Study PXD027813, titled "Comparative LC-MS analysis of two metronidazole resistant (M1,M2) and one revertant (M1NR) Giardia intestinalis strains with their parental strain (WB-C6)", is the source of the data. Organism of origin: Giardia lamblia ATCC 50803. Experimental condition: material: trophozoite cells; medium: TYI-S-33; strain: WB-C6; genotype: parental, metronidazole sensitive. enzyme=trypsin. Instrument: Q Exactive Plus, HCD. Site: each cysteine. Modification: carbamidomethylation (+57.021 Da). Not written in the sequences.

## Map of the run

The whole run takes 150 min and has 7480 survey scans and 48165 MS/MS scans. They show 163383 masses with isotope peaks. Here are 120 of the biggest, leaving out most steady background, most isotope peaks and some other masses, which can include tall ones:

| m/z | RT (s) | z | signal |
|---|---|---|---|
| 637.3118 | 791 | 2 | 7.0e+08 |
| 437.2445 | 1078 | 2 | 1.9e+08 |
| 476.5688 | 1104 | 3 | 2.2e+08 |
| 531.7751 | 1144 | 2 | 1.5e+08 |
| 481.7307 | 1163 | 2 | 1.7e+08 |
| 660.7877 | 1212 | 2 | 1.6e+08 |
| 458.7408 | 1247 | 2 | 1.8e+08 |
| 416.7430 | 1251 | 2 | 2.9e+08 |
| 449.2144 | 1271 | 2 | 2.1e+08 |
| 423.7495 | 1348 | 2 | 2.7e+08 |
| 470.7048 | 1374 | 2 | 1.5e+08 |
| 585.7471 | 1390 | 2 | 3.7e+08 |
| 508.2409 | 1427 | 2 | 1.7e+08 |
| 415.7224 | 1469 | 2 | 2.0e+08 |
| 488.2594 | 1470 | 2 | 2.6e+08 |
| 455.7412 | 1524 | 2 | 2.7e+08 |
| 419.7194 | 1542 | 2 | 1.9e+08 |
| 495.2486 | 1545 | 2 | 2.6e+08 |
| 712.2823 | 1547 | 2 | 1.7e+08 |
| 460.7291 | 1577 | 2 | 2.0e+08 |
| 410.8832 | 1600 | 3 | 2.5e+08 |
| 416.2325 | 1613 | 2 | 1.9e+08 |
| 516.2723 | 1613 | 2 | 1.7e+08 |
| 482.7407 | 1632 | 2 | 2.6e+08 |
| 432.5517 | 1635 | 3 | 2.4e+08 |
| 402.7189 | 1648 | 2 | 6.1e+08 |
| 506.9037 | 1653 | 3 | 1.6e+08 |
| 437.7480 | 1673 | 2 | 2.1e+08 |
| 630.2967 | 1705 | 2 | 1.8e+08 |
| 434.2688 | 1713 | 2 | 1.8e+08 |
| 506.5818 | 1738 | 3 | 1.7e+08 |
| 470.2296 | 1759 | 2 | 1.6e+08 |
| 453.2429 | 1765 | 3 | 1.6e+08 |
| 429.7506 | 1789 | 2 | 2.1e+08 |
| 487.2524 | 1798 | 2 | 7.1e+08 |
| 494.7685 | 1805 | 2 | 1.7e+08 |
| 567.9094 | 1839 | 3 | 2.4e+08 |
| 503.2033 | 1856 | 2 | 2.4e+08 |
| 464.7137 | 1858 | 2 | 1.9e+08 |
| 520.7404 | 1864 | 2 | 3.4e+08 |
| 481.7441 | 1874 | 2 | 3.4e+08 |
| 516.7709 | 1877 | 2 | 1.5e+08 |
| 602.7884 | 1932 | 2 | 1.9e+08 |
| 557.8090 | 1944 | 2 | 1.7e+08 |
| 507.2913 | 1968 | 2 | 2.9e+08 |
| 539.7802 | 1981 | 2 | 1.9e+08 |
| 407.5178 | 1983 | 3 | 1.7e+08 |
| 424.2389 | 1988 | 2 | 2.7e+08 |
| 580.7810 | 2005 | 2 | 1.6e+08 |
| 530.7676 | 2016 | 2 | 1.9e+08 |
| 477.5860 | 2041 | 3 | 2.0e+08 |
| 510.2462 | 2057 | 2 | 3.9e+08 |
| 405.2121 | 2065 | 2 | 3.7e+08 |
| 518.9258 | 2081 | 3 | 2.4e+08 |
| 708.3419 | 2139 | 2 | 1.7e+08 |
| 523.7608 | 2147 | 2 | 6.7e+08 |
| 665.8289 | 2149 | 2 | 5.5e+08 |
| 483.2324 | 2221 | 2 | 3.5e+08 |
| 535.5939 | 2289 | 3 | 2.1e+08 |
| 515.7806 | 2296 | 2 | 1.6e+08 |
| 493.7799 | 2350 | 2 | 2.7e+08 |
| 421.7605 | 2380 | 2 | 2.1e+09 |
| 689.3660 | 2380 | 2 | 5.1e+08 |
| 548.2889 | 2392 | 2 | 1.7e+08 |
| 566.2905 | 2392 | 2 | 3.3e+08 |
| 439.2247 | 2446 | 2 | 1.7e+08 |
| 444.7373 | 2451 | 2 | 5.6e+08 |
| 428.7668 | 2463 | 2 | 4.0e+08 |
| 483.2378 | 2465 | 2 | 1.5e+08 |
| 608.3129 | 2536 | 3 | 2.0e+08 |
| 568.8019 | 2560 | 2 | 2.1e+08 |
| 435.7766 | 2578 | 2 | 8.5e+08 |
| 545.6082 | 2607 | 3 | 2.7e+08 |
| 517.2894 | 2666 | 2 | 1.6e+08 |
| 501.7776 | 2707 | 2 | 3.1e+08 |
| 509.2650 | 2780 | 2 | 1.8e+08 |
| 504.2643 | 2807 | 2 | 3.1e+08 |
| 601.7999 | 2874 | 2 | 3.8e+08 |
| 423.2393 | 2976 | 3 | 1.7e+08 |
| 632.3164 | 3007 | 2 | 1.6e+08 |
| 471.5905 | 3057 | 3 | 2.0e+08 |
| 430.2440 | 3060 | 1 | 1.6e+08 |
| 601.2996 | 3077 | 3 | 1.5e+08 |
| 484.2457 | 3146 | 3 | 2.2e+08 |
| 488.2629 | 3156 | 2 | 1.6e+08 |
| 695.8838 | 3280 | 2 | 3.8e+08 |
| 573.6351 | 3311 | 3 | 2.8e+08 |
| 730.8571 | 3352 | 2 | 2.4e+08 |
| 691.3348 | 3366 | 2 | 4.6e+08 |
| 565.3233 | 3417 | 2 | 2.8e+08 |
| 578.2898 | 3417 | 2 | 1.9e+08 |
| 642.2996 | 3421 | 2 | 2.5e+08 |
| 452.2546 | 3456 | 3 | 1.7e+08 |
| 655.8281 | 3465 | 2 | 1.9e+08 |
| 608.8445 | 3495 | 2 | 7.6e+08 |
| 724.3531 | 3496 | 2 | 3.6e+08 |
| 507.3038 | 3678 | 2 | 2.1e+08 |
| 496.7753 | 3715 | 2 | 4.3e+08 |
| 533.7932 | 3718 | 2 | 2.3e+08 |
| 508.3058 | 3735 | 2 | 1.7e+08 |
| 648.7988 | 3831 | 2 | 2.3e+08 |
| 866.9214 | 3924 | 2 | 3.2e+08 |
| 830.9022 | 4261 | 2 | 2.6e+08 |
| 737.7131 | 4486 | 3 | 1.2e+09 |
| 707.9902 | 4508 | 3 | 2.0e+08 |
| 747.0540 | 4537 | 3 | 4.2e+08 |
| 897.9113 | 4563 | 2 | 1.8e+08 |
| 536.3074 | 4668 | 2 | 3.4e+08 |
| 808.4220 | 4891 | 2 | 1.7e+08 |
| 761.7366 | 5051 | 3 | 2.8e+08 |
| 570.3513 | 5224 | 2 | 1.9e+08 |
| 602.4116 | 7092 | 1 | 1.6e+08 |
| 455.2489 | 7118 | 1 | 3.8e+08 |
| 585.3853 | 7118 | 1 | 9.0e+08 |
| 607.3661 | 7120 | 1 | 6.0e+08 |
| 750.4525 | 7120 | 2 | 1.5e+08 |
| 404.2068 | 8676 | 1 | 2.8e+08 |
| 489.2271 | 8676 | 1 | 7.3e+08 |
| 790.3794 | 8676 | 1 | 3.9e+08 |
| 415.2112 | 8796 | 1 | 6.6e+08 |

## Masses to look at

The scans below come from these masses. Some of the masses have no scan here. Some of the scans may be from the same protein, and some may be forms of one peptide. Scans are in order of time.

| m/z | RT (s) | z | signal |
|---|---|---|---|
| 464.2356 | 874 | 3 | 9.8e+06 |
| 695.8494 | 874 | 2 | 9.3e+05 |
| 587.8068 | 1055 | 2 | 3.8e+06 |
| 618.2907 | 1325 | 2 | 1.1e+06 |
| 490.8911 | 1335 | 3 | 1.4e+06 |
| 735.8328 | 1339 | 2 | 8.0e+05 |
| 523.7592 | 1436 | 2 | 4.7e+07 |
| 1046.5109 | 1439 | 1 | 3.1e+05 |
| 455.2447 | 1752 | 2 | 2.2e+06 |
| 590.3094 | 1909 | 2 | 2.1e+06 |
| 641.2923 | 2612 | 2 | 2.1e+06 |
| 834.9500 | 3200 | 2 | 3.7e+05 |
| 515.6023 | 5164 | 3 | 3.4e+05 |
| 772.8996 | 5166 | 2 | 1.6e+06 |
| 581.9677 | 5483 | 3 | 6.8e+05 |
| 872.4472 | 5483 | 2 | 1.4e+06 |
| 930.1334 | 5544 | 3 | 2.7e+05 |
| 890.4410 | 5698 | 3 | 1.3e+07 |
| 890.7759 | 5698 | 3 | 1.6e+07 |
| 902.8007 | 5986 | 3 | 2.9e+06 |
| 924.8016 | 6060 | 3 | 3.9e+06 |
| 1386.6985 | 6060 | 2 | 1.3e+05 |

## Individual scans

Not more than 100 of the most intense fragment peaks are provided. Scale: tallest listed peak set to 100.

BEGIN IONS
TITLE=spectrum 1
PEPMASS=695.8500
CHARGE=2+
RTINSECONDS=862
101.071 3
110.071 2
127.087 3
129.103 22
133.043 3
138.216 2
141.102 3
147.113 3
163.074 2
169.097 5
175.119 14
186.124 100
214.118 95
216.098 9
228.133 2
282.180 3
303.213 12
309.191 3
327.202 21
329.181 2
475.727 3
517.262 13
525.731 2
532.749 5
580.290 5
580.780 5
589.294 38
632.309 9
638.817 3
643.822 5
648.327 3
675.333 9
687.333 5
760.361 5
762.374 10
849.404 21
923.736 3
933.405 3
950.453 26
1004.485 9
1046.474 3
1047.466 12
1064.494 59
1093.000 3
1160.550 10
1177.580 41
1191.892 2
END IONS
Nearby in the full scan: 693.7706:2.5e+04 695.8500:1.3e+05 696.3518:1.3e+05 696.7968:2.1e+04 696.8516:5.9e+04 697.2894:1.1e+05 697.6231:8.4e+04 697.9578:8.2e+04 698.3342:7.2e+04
Peaks accounted for: {"y1 +R": 175.119, "y2 +K": 303.213, "y5 +SEE": 648.327, "y6 +N": 762.374, "y7 +S": 849.404, "y8 +T": 950.453, "y8²⁺": 475.727, "y9 +N": 1064.494, "y9²⁺": 532.749, "y10 +I": 1177.580, "y10²⁺": 589.294, "b2 +NV": 214.118, "b3 +I": 327.202, "y9-NH3": 1047.466, "y10-NH3": 1160.550, "y10-H2O²⁺": 580.290, "y10-NH3²⁺": 580.780, "b3-H2O": 309.191, "a2": 186.124, "prec-NH3²⁺": 687.333, "internal NT": 216.098, "internal IN": 228.133, "internal INT": 329.181}
Best candidate: NVINTSNSEEKR (prob. 0.99)

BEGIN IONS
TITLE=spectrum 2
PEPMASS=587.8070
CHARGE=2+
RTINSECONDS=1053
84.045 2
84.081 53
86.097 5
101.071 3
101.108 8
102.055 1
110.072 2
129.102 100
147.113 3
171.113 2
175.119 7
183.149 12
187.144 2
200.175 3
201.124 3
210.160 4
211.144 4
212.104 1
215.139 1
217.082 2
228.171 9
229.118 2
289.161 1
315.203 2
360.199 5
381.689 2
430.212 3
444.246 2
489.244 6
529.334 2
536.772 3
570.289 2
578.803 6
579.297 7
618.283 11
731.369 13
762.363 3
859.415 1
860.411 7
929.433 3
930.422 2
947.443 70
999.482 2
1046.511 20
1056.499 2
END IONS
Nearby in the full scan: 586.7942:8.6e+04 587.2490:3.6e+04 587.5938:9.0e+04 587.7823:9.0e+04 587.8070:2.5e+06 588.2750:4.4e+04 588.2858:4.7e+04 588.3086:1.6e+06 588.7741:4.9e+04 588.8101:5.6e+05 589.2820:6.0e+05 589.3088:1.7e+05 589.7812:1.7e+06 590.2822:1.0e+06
Peaks accounted for: {"y1 +R": 175.119, "y2 +N": 289.161, "y3 +A": 360.199, "y4 +E": 489.244, "y5 +E": 618.283, "y6 +L": 731.369, "y7 +E": 860.411, "y8 +S": 947.443, "y9 +V": 1046.511, "b2 +KV": 228.171, "b3 +S": 315.203, "b4 +E": 444.246, "y8-H2O": 929.433, "y8-NH3": 930.422, "b2-H2O": 210.160, "b2-NH3": 211.144, "a1": 101.108, "a2": 200.175, "prec-H2O²⁺": 578.803, "prec-NH3²⁺": 579.297, "internal SE": 217.082, "Imm-E-H2O": 84.045, "Imm-K-NH3": 84.081, "Imm-L/I": 86.097, "Imm-E": 102.055}
Best candidate: KVSELEEANR (prob. 0.99)

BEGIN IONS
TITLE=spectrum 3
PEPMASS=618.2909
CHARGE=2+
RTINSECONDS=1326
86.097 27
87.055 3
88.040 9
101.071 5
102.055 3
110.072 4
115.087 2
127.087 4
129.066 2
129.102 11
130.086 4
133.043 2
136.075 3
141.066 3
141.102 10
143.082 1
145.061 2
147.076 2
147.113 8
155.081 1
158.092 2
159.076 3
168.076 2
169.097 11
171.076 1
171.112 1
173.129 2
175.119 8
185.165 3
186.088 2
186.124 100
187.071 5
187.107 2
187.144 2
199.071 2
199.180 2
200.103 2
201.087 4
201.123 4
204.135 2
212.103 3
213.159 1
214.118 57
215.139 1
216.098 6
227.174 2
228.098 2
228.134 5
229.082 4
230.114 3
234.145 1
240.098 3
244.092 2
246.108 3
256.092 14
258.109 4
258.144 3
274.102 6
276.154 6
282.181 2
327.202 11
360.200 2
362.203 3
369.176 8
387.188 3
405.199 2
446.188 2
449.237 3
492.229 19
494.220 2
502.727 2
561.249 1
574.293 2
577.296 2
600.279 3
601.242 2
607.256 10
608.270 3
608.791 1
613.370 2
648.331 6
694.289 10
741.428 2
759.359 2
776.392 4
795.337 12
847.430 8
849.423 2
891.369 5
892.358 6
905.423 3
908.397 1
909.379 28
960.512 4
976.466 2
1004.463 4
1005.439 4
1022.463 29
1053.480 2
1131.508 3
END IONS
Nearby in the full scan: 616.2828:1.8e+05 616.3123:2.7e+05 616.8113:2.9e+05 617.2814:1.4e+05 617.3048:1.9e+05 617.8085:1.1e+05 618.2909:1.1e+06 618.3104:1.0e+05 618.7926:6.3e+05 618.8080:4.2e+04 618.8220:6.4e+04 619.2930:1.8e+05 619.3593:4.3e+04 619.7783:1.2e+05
Against scan 1, this peptide measures about 155.12 Da lighter. Recurring here: scan 1's b2 and b3. Moved by the same mass: scan 1's y6 to 607.256 (y5 here), y7 to 694.289 (y6 here), y8 to 795.337 (y7 here), y9 to 909.379 (y8 here), y10 to 1022.463 (y9 here).
Peaks accounted for: {"y1 +K": 147.113, "y2 +E": 276.154, "y3 +E": 405.199, "y4 +S": 492.229, "y5 +N(+0.98)": 607.256, "y6 +S": 694.289, "y7 +T": 795.337, "y8 +N": 909.379, "y9 +I": 1022.463, "b2 +NV": 214.118, "b3 +I": 327.202, "y1-H2O": 129.102, "y1-NH3": 130.086, "y2-H2O": 258.144, "y3-H2O": 387.188, "y8-H2O": 891.369, "y8-NH3": 892.358, "y8-H2O²⁺": 446.188, "y9-NH3": 1005.439, "y9-H2O²⁺": 502.727, "a1": 87.055, "a2": 186.124, "internal VI-CO": 185.165, "internal VI": 213.159, "internal NT": 216.098, "internal IN": 228.134, "Imm-L/I": 86.097, "Imm-E": 102.055}
Best candidate: NVINTSN(+0.98)SEEK (prob. 0.99)

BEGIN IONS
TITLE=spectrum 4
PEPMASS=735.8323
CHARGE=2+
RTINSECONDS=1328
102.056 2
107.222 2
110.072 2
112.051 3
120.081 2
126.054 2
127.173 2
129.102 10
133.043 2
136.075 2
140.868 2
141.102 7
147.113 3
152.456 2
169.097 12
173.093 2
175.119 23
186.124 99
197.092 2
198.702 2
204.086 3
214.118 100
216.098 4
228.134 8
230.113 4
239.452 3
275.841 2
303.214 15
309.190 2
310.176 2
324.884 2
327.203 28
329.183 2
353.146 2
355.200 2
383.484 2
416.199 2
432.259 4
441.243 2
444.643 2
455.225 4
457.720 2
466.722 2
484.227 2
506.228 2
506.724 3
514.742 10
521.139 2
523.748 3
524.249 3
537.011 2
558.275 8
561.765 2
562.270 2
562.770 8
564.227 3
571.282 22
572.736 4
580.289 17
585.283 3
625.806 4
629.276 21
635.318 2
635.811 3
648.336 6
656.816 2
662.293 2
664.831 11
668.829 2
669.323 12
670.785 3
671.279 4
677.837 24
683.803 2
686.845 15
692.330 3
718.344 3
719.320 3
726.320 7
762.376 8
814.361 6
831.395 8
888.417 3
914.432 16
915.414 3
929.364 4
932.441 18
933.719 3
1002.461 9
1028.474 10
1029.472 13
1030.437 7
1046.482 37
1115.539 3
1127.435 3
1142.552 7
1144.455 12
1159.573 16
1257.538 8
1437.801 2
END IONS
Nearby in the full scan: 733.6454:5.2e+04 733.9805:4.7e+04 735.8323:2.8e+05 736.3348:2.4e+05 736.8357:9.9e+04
Compared with scan 1, the neutral mass is about 79.96 Da heavier. The peaks in common include that scan's b2, b3, y1, y2, y5 and y6. Moved by the same mass, divided by the ion's charge: scan 1's y7 to 929.364, y8 to 1030.437, y9 to 1144.455, y9²⁺ to 572.736, y10 to 1257.538.
Peaks accounted for: {"y1 +R": 175.119, "y2 +K": 303.214, "y3 +E": 432.259, "y5 +SE": 648.336, "y6 +N": 762.376, "y7 +S(+79.97)": 929.364, "y8 +T": 1030.437, "y9 +N": 1144.455, "y9²⁺": 572.736, "y10 +I": 1257.538, "y10²⁺": 629.276, "b2 +NV": 214.118, "b3 +I": 327.203, "b4 +N": 441.243, "y7-H3PO4": 831.395, "y7-H3PO4²⁺": 416.199, "y8-H3PO4": 932.441, "y8-H3PO4²⁺": 466.722, "y9-H3PO4": 1046.482, "y9-NH3": 1127.435, "y9-H3PO4²⁺": 523.748, "y9-NH3²⁺": 564.227, "y10-H3PO4": 1159.573, "y10-H3PO4²⁺": 580.289, "b2-NH3": 197.092, "b3-H2O": 309.190, "b3-NH3": 310.176, "a2": 186.124, "prec-H3PO4²⁺": 686.845, "internal NT": 216.098, "internal IN": 228.134, "internal INT": 329.183, "Imm-E": 102.056, "y9-H3PO4²⁺ 13C": 524.249}
Best candidate: NVINTS(+79.97)NSEEKR (prob. 0.98)

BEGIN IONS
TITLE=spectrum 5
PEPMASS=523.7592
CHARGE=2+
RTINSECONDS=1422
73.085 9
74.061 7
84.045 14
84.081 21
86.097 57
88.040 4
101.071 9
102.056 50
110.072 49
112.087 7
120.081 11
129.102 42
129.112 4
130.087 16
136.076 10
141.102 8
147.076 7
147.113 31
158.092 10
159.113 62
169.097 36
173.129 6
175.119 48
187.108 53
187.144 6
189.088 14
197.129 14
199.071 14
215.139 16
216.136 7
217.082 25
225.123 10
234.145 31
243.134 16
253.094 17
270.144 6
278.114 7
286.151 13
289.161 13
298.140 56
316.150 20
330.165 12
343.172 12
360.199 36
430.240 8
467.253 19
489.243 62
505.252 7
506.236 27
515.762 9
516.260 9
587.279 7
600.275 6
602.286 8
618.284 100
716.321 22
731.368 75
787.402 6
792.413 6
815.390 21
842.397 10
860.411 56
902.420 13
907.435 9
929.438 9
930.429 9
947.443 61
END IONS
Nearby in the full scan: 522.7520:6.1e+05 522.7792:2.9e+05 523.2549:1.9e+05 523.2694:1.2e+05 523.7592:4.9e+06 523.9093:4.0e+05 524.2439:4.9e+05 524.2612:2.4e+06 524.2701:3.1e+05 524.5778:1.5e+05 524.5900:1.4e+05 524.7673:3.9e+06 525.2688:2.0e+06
Relative to scan 2, the neutral mass is about 128.10 Da lighter. Shared peaks include scan 2's y1, y2, y3, y4, y5, y6, y7 and y8. Moved by the same mass: that scan's b3 to 187.108 (b2 here), b4 to 316.150 (b3 here).
Peaks accounted for: {"y1 +R": 175.119, "y2 +N": 289.161, "y3 +A": 360.199, "y4 +E": 489.243, "y5 +E": 618.284, "y6 +L": 731.368, "y7 +E": 860.411, "y8 +S": 947.443, "b2 +VS": 187.108, "b3 +E": 316.150, "y1-NH3": 158.092, "y3-NH3": 343.172, "y5-H2O": 600.275, "y7-H2O": 842.397, "y8-H2O": 929.438, "b2-H2O": 169.097, "b3-H2O": 298.140, "a2": 159.113, "internal SE-CO": 189.088, "internal SE-H2O": 199.071, "internal EL-CO": 215.139, "internal SE": 217.082, "internal EL-H2O": 225.123, "internal EL": 243.134, "internal SEL": 330.165, "Imm-E-H2O": 84.045, "Imm-L/I": 86.097, "Imm-E": 102.056, "Imm-R-NH3": 112.087, "Imm-R": 129.112}
Best candidate: VSELEEANR (prob. 0.99)

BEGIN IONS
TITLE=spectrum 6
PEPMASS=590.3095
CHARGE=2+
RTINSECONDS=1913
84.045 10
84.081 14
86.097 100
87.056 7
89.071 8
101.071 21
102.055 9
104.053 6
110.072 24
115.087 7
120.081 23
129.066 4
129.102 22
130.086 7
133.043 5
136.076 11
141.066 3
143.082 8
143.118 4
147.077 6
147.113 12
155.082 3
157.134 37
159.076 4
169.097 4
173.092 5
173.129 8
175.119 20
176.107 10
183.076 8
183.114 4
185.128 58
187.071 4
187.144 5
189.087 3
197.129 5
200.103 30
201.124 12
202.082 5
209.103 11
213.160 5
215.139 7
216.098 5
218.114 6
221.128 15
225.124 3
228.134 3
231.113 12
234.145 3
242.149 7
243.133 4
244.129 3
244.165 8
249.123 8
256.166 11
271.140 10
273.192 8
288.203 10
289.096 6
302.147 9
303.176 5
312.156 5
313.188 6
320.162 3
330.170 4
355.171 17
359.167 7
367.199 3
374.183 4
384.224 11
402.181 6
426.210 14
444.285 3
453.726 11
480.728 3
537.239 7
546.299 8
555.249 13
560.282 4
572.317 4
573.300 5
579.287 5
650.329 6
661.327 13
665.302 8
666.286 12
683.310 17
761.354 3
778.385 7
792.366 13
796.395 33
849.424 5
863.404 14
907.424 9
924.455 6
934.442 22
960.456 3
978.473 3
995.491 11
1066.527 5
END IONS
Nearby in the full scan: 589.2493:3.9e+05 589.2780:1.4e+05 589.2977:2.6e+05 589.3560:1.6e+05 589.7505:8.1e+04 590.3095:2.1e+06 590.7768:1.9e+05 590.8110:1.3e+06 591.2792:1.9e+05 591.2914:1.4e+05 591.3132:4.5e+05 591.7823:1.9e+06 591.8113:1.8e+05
Peaks accounted for: {"y1 +Q": 147.077, "y2 +A": 218.114, "y3 +H": 355.171, "y4 +A": 426.210, "y5 +E": 555.249, "y6 +Q": 683.310, "y7 +L": 796.395, "y8 +Q": 924.455, "y9 +A": 995.491, "y10 +A": 1066.527, "b2 +LA": 185.128, "b3 +A": 256.166, "b4 +Q": 384.224, "y1-H2O": 129.066, "y2-H2O": 200.103, "y5-H2O": 537.239, "y6-H2O": 665.302, "y6-NH3": 666.286, "y7-H2O": 778.385, "y8-NH3": 907.424, "y8-H2O²⁺": 453.726, "y9-NH3": 978.473, "b4-NH3": 367.199, "a2": 157.134, "internal AA-CO": 115.087, "internal AA": 143.082, "internal AH": 209.103, "internal QL": 242.149, "internal AAQ": 271.140, "internal AQL": 313.188, "Imm-E-H2O": 84.045, "Imm-L/I": 86.097, "Imm-Q": 101.071, "Imm-E": 102.055, "Imm-H": 110.072}
Best candidate: LAAQLQEAHAQ (prob. 0.99)

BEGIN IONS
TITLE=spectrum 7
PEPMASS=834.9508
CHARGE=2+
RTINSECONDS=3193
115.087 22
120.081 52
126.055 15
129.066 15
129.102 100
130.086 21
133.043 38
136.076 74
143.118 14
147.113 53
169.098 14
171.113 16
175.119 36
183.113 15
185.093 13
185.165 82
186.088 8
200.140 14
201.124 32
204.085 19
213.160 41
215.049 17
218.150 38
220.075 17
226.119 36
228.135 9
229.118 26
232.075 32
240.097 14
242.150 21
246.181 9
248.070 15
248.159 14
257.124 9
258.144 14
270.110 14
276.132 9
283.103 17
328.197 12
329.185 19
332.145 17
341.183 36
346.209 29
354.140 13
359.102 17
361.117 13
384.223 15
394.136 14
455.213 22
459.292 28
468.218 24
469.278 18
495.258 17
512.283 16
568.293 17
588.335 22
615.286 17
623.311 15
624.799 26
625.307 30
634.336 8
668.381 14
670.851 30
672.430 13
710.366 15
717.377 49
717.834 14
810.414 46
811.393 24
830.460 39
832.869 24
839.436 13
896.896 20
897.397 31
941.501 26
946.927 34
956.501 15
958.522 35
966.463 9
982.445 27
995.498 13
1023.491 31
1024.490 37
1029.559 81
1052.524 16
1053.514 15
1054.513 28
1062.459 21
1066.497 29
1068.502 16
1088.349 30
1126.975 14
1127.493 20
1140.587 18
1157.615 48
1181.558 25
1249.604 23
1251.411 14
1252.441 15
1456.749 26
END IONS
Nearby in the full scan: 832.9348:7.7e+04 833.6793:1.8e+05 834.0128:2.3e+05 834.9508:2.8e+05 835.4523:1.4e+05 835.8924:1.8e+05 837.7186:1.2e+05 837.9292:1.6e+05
Peaks accounted for: {"y1 +K": 147.113, "y2 +A": 218.150, "y3 +Q": 346.209, "y4 +L": 459.292, "y5 +E": 588.335, "y6 +E": 717.377, "y7 +I": 830.460, "y8 +Q": 958.522, "y9 +A": 1029.559, "y10 +Q": 1157.615, "y13 +GNQ": 1456.749, "b2 +LV": 213.160, "b4 +GN": 384.223, "b5 +Q": 512.283, "b8 +QAQ": 839.436, "y1-H2O": 129.102, "y1-NH3": 130.086, "y2-H2O": 200.140, "y2-NH3": 201.124, "y3-H2O": 328.197, "y3-NH3": 329.185, "y8-NH3": 941.501, "y10-NH3": 1140.587, "y11-H2O²⁺": 634.336, "b5-NH3": 495.258, "b6-NH3": 623.311, "a2": 185.165}
Best candidate: LVGNQQAQIEELQAK (prob. 0.99)

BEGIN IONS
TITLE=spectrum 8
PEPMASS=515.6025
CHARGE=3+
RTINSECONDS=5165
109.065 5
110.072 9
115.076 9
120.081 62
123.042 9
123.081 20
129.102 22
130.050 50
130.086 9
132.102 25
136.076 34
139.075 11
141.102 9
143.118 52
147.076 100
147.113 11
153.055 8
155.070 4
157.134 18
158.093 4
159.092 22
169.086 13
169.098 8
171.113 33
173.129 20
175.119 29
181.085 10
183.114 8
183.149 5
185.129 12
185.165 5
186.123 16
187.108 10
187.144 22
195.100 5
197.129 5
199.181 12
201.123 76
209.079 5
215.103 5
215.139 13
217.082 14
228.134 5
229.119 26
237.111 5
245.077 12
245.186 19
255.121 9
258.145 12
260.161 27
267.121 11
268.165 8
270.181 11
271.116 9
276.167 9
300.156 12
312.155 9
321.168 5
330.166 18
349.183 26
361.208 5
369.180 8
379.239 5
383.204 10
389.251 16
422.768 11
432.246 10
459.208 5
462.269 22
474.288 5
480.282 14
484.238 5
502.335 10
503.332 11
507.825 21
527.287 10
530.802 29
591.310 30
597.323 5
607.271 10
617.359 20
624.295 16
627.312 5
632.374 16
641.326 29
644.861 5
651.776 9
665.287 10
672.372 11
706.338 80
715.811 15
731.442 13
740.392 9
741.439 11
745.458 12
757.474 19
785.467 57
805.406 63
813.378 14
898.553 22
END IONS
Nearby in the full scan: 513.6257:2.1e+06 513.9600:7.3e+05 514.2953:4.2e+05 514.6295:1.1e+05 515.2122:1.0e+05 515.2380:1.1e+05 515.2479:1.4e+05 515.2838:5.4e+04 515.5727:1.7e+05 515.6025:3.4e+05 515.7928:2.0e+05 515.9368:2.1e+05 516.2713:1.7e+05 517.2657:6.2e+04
Peaks accounted for: {"y1 +R": 175.119, "y3 +SS": 349.183, "y4 +L": 462.269, "y5 +E": 591.310, "y6 +D": 706.338, "y7 +V": 805.406, "b2 +IA": 185.129, "b3 +D": 300.156, "b5 +LN": 527.287, "b6 +N": 641.326, "b7 +V": 740.392, "y1-NH3": 158.093, "b6-NH3": 624.295, "a2": 157.134, "internal ELS-H2O": 312.155, "internal ELS": 330.166}
Best candidate: IADLNNVVDELSSR (prob. 0.99)

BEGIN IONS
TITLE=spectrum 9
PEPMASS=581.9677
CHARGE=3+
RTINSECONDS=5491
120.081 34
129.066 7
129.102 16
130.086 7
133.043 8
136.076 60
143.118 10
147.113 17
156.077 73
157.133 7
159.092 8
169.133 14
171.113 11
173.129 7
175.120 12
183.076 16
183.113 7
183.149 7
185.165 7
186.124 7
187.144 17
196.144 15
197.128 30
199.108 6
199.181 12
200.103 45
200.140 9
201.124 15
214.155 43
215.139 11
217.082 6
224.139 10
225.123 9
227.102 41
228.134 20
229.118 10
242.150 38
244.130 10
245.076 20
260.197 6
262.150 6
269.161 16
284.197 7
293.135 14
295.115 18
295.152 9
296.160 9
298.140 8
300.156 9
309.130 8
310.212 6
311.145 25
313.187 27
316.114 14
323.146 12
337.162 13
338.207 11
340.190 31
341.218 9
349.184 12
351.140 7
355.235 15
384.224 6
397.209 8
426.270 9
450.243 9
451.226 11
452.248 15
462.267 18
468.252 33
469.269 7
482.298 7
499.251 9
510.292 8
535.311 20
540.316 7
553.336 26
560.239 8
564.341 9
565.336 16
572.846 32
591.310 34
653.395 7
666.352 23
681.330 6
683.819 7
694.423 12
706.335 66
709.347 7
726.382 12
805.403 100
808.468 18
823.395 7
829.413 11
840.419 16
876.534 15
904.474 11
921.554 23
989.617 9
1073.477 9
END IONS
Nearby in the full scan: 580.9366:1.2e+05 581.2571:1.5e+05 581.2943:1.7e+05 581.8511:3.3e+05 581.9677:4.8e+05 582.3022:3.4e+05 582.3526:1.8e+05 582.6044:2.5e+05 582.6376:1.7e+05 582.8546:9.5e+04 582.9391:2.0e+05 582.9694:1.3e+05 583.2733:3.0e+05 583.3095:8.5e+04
Relative to scan 8, this peptide measures about 199.10 Da heavier. The peaks in common include scan 8's y1, y3, y4, y5, y6 and y7. Shifted by that mass: scan 8's b2 to 384.224 (b4 here), b3 to 499.251 (b5 here), b5 to 726.382 (b7 here), b6 to 840.419 (b8 here).
Peaks accounted for: {"y1 +R": 175.120, "y2 +S": 262.150, "y3 +S": 349.184, "y4 +L": 462.267, "y5 +E": 591.310, "y5²⁺": 296.160, "y6 +D": 706.335, "y7 +V": 805.403, "y8 +V": 904.474, "b2 +AQ": 200.103, "b3 +I": 313.187, "b4 +A": 384.224, "b5 +D": 499.251, "b7 +LN": 726.382, "b8 +N": 840.419, "b2-NH3": 183.076, "b7-NH3": 709.347, "b8-NH3": 823.395, "internal IAD": 300.156}
Best candidate: AQIADLNNVVDELSSR (prob. 0.99)

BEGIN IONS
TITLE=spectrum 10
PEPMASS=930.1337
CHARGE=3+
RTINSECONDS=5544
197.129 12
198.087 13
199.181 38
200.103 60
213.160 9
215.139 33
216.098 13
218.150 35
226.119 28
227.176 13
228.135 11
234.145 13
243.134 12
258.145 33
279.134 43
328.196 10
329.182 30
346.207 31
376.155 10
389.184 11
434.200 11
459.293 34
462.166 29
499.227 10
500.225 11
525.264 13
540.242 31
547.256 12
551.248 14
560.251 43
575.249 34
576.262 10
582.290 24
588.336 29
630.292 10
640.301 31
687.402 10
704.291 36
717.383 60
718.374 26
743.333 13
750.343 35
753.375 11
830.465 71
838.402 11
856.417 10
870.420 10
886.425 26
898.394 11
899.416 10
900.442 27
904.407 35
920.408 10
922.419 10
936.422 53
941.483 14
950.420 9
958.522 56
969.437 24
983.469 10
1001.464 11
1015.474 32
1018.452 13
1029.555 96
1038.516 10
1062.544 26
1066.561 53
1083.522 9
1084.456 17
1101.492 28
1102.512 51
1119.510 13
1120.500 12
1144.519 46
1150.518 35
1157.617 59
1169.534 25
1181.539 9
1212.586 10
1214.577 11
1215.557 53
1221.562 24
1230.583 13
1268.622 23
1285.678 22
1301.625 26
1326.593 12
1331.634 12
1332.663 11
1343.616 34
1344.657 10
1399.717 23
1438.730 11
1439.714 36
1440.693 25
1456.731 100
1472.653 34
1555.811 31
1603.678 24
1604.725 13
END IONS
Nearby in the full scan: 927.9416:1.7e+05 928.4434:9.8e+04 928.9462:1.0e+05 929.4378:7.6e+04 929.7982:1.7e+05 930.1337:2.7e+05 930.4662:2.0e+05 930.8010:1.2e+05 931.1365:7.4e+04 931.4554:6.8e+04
Peaks accounted for: {"y2 +AK": 218.150, "y3 +Q": 346.207, "y4 +L": 459.293, "y5 +E": 588.336, "y6 +E": 717.383, "y7 +I": 830.465, "y8 +Q": 958.522, "y9 +A": 1029.555, "y10 +Q": 1157.617, "y11 +Q": 1285.678, "y12 +N": 1399.717, "y13 +G": 1456.731, "y14 +V": 1555.811, "b2 +AQ": 200.103, "b4 +M(+15.99)D": 462.166, "b5 +I": 575.249, "b6 +E": 704.291, "b8 +SL": 904.407, "b9 +N": 1018.452, "b10 +T": 1119.510, "y3-H2O": 328.196, "y3-NH3": 329.182, "y8-NH3": 941.483, "y13-H2O": 1438.730, "y13-NH3": 1439.714, "b10-H2O": 1101.492, "b11-H2O": 1214.577, "b11-NH3": 1215.557, "a5": 547.256, "internal TL-H2O": 197.129, "internal NT-H2O": 198.087, "internal LV": 213.160, "internal TL": 215.139, "internal NT": 216.098, "internal LN": 228.135, "internal IE": 243.134, "internal M(+15.99)DI": 376.155}
Best candidate: AQM(+15.99)DIESLNTLVGNQQAQIEELQAK isolated at M+1 (prob. 0.99)

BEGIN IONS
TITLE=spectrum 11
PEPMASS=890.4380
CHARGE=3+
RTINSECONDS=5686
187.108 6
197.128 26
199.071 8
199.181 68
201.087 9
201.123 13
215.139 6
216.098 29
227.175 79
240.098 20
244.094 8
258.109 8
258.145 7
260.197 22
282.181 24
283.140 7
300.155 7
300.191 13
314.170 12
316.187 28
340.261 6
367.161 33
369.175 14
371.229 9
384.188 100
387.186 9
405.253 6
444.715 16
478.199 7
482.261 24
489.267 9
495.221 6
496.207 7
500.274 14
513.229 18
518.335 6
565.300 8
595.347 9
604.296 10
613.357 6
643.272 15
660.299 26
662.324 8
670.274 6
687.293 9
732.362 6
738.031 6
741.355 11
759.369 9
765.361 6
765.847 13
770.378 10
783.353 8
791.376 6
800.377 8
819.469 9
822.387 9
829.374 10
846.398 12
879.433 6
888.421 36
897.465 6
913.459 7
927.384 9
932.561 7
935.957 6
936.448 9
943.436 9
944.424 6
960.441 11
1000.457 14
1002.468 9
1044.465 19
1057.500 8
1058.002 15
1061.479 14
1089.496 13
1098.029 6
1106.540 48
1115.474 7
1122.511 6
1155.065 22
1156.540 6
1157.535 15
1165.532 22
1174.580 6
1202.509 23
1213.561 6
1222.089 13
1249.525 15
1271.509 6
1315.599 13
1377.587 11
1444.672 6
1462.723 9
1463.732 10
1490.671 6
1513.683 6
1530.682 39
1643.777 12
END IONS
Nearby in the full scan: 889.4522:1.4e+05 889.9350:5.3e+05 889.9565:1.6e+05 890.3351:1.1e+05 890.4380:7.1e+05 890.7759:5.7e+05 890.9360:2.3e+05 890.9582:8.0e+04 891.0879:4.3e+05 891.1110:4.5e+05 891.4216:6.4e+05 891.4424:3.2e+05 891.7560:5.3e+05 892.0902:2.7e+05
Peaks accounted for: {"y2 +LK": 260.197, "y5 +GGD": 489.267, "y6 +D": 604.296, "y7 +H": 741.355, "y9 +MQ": 1000.457, "y10 +D": 1115.474, "y11 +S": 1202.509, "y12 +L": 1315.599, "y14 +SQ": 1530.682, "y14²⁺": 765.847, "y15 +I": 1643.777, "y15²⁺": 822.387, "y17²⁺ +NL": 935.957, "y19²⁺ +NE": 1057.500, "y21²⁺ +SE": 1165.532, "y22²⁺ +I": 1222.089, "b2 +IL": 227.175, "b3 +I": 340.261, "b8": 913.459, "y14-NH3": 1513.683, "y21-H2O²⁺": 1156.540, "y22-NH3²⁺": 1213.561, "a2": 199.181, "y19²⁺ 13C": 1058.002}
Best candidate: ILISENENLISQLSDMQHDGGDLK (prob. 0.99)

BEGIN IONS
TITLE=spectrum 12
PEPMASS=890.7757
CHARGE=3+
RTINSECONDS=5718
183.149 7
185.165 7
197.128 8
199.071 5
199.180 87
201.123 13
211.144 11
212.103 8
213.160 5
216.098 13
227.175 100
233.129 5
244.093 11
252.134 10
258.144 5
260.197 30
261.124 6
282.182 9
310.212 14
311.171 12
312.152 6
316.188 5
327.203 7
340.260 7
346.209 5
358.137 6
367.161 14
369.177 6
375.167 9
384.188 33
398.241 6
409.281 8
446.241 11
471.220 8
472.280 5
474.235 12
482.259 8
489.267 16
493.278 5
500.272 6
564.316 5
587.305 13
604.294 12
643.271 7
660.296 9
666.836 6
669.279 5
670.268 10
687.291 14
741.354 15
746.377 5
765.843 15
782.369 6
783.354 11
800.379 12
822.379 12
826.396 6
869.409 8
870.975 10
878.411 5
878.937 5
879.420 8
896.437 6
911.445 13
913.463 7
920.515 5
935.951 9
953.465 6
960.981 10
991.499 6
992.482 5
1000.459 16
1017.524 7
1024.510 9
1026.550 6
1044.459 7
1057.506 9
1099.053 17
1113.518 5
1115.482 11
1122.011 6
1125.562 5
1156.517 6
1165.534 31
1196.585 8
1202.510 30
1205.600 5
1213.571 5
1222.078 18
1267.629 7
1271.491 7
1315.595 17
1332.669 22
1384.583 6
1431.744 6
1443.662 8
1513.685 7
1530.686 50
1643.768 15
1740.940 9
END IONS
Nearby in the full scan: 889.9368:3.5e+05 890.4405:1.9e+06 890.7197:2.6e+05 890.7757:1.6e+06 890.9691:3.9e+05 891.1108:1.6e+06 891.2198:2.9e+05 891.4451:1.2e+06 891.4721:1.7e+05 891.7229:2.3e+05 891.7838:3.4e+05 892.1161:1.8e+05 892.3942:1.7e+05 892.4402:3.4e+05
Peaks accounted for: {"y2 +LK": 260.197, "y5 +GGD": 489.267, "y6 +D": 604.294, "y7 +H": 741.354, "y8 +Q": 869.409, "y9 +M": 1000.459, "y10 +D": 1115.482, "y11 +S": 1202.510, "y12 +L": 1315.595, "y13 +Q": 1443.662, "y14 +S": 1530.686, "y14²⁺": 765.843, "y15 +I": 1643.768, "y15²⁺": 822.379, "y16²⁺ +L": 878.937, "y17²⁺ +N": 935.951, "y19²⁺ +NE": 1057.506, "y20²⁺ +E": 1122.011, "y21²⁺ +S": 1165.534, "y22²⁺ +I": 1222.078, "b2 +IL": 227.175, "b3 +I": 340.260, "b8": 913.463, "b9 +L": 1026.550, "y21-H2O²⁺": 1156.517, "y22-NH3²⁺": 1213.571, "b4-H2O": 409.281, "b8-NH3": 896.437, "b18-H2O²⁺": 1024.510, "a2": 199.180, "internal IS": 201.123, "internal SQ": 216.098, "internal EN": 244.093, "internal NEN": 358.137, "internal NENL": 471.220}
Best candidate: ILISENENLISQLSDMQHDGGDLK isolated at M+1 (prob. 0.99)

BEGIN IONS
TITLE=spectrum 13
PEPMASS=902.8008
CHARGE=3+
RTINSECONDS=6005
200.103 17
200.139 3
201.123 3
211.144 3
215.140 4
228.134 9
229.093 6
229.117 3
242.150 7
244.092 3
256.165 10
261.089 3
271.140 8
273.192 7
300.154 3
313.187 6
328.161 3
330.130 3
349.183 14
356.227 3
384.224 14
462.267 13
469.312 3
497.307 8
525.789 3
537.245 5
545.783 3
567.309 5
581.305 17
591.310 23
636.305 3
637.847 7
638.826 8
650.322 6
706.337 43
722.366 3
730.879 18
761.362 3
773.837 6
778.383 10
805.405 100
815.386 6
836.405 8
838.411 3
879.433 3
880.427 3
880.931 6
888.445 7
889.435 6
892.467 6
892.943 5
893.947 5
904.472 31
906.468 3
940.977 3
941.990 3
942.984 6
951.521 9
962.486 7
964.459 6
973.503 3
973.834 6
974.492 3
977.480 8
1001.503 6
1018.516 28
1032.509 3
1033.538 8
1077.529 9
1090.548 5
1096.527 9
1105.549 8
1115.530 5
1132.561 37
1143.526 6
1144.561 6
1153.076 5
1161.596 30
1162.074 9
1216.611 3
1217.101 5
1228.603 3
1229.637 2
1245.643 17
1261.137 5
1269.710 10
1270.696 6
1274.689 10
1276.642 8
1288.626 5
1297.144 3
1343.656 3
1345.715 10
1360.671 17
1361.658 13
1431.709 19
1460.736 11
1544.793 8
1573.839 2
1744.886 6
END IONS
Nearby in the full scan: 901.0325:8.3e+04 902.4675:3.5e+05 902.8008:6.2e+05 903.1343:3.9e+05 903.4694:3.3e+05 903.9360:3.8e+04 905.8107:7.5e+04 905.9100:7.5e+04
Peaks accounted for: {"y3 +SSR": 349.183, "y4 +L": 462.267, "y5 +E": 591.310, "y6 +D": 706.337, "y7 +V": 805.405, "y8 +V": 904.472, "y9 +N": 1018.516, "y10 +N": 1132.561, "y11 +L": 1245.643, "y12 +D": 1360.671, "y13 +A": 1431.709, "y14 +I": 1544.793, "y17²⁺ +HAQ": 940.977, "y23²⁺": 1261.137, "b3 +LAA": 256.165, "b4 +Q": 384.224, "b5 +L": 497.307, "b10": 1033.538, "b11 +Q": 1161.596, "b11²⁺": 581.305, "b12 +I": 1274.689, "b12²⁺": 637.847, "b13 +A": 1345.715, "b14 +D": 1460.736, "b14²⁺": 730.879, "b15 +L": 1573.839, "y10-NH3": 1115.530, "y12-NH3": 1343.656, "y19-NH3²⁺": 1032.509, "y20-NH3²⁺": 1096.527, "y21-NH3²⁺": 1153.076, "y22-H2O²⁺": 1216.611, "y22-NH3²⁺": 1217.101, "b14-NH3²⁺": 722.366, "b17-NH3²⁺": 892.943, "b18-H2O²⁺": 941.990, "a4": 356.227, "a5": 469.312, "internal AQ": 200.103, "internal LN-CO": 200.139, "internal LS": 201.123, "internal LN": 228.134, "internal NN": 229.093, "internal DL": 229.117, "internal QL": 242.150, "internal AAQ": 271.140, "internal IAD": 300.154, "internal AQL": 313.187, "internal NNV": 328.161}
Best candidate: LAAQLQEAHAQIADLNNVVDELSSR isolated at M+1 (prob. 0.99)

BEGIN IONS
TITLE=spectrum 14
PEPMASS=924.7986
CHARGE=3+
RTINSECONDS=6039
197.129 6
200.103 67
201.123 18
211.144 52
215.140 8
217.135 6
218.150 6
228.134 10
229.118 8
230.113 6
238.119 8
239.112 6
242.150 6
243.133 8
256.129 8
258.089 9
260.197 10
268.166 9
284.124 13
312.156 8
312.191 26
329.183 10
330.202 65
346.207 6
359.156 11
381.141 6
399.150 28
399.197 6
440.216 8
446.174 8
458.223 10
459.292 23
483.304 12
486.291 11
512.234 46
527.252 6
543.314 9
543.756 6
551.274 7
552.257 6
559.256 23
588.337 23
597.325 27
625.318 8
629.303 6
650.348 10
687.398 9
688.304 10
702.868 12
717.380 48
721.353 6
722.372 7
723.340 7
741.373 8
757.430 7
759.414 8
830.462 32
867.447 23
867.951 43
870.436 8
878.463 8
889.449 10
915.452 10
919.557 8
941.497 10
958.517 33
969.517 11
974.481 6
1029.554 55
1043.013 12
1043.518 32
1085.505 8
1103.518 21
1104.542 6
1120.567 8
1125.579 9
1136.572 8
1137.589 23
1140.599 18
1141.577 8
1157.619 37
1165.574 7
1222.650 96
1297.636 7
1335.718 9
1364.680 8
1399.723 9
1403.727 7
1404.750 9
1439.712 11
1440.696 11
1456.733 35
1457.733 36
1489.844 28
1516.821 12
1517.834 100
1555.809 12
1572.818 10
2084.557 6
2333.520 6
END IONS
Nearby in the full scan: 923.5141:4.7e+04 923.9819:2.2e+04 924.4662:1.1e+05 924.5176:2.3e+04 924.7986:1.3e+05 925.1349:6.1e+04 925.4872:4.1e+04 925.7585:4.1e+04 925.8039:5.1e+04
Peaks accounted for: {"y2 +AK": 218.150, "y3 +Q": 346.207, "y4 +L": 459.292, "y5 +E": 588.337, "y6 +E": 717.380, "y7 +I": 830.462, "y8 +Q": 958.517, "y9 +A": 1029.554, "y10 +Q": 1157.619, "y12 +NQ": 1399.723, "y13 +G": 1456.733, "y14 +V": 1555.809, "b2 +AQ": 200.103, "b4 +MD": 446.174, "b5 +I": 559.256, "b6 +E": 688.304, "b10": 1103.518, "y2-NH3": 201.123, "y3-NH3": 329.183, "y8-NH3": 941.497, "y10-NH3": 1140.599, "y13-NH3": 1439.712, "b10-H2O": 1085.505, "b12-H2O": 1297.636, "internal VGNQ": 399.197, "y13 13C": 1457.733}
Best candidate: AQMDIESLNTLVGNQQAQIEELQAK isolated at M+1 (prob. 0.85); or AQMDIESLNTLVGN(+0.98)QQAQIEELQAK (prob. 0.10)

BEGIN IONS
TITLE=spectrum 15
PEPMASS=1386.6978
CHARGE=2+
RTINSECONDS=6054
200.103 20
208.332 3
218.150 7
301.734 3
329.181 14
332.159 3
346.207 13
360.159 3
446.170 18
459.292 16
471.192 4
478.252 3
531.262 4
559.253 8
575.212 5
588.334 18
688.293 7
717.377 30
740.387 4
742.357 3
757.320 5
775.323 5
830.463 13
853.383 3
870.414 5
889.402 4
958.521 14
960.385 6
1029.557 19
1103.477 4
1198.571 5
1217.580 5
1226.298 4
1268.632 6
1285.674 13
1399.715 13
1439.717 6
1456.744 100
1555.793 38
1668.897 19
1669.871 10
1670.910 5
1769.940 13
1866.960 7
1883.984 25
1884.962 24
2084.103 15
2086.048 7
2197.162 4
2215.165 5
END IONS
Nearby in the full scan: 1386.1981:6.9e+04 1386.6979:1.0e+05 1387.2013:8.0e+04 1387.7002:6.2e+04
Peaks accounted for: {"y2 +AK": 218.150, "y3 +Q": 346.207, "y4 +L": 459.292, "y5 +E": 588.334, "y6 +E": 717.377, "y7 +I": 830.463, "y8 +Q": 958.521, "y9 +A": 1029.557, "y11 +QQ": 1285.674, "y12 +N": 1399.715, "y13 +G": 1456.744, "y14 +V": 1555.793, "y15 +L": 1668.897, "y16 +T": 1769.940, "y17 +N": 1883.984, "y19 +SL": 2084.103, "b2 +AQ": 200.103, "b4 +MD": 446.170, "b5 +I": 559.253, "b6 +E": 688.293, "b7 +S": 775.323, "y3-NH3": 329.181, "y13-NH3": 1439.717, "y17-NH3": 1866.960, "b7-H2O": 757.320, "b11-H2O": 1198.571, "a5": 531.262, "internal MDI": 360.159}
Best candidate: AQMDIESLNTLVGNQQAQIEELQAK isolated at M+1 (prob. 0.99)

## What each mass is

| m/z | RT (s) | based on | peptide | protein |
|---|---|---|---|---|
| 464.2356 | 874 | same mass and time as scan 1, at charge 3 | NVINTSNSEEKR | Ankyrin repeat protein 1 (A8BPT2) |
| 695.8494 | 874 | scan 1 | NVINTSNSEEKR | Ankyrin repeat protein 1 (A8BPT2) |
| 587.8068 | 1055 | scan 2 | KVSELEEANR | Ankyrin repeat protein 1 (A8BPT2) |
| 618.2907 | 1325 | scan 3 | NVINTSN(+0.98)SEEK | Ankyrin repeat protein 1 (A8BPT2) |
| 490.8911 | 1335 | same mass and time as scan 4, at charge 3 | NVINTS(+79.97)NSEEKR | Ankyrin repeat protein 1 (A8BPT2) |
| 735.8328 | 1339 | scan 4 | NVINTS(+79.97)NSEEKR | Ankyrin repeat protein 1 (A8BPT2) |
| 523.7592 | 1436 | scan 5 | VSELEEANR | Ankyrin repeat protein 1 (A8BPT2) |
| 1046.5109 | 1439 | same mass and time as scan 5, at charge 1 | VSELEEANR | Ankyrin repeat protein 1 (A8BPT2) |
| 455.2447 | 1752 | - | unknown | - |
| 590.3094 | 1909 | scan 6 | LAAQLQEAHAQ | Ankyrin repeat protein 1 (A8BPT2) |
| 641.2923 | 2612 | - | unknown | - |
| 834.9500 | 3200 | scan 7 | LVGNQQAQIEELQAK | Ankyrin repeat protein 1 (A8BPT2) |
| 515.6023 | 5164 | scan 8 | IADLNNVVDELSSR | Ankyrin repeat protein 1 (A8BPT2) |
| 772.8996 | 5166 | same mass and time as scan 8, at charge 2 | IADLNNVVDELSSR | Ankyrin repeat protein 1 (A8BPT2) |
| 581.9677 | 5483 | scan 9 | AQIADLNNVVDELSSR | Ankyrin repeat protein 1 (A8BPT2) |
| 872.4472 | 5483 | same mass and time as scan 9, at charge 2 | AQIADLNNVVDELSSR | Ankyrin repeat protein 1 (A8BPT2) |
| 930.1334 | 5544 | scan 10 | AQM(+15.99)DIESLNTLVGNQQAQIEELQAK isolated at M+1 | Ankyrin repeat protein 1 (A8BPT2) |
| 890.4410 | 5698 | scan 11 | ILISENENLISQLSDMQHDGGDLK | Ankyrin repeat protein 1 (A8BPT2) |
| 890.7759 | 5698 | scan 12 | ILISENENLISQLSDMQHDGGDLK isolated at M+1 | Ankyrin repeat protein 1 (A8BPT2) |
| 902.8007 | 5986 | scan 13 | LAAQLQEAHAQIADLNNVVDELSSR isolated at M+1 | Ankyrin repeat protein 1 (A8BPT2) |
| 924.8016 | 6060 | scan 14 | AQMDIESLNTLVGNQQAQIEELQAK isolated at M+1 | Ankyrin repeat protein 1 (A8BPT2) |
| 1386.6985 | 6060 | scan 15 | AQMDIESLNTLVGNQQAQIEELQAK isolated at M+1 | Ankyrin repeat protein 1 (A8BPT2) |

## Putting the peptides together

- Scans 1, 2, 3, 4, 5, 6, 7, 8, 9, 10, 11, 12, 13, 14 and 15: 11 peptides of Ankyrin repeat protein 1 (GL50803_0017551, A8BPT2). These scans cover residues 651-684, 690-726 and 741-765 of its 1074 residues.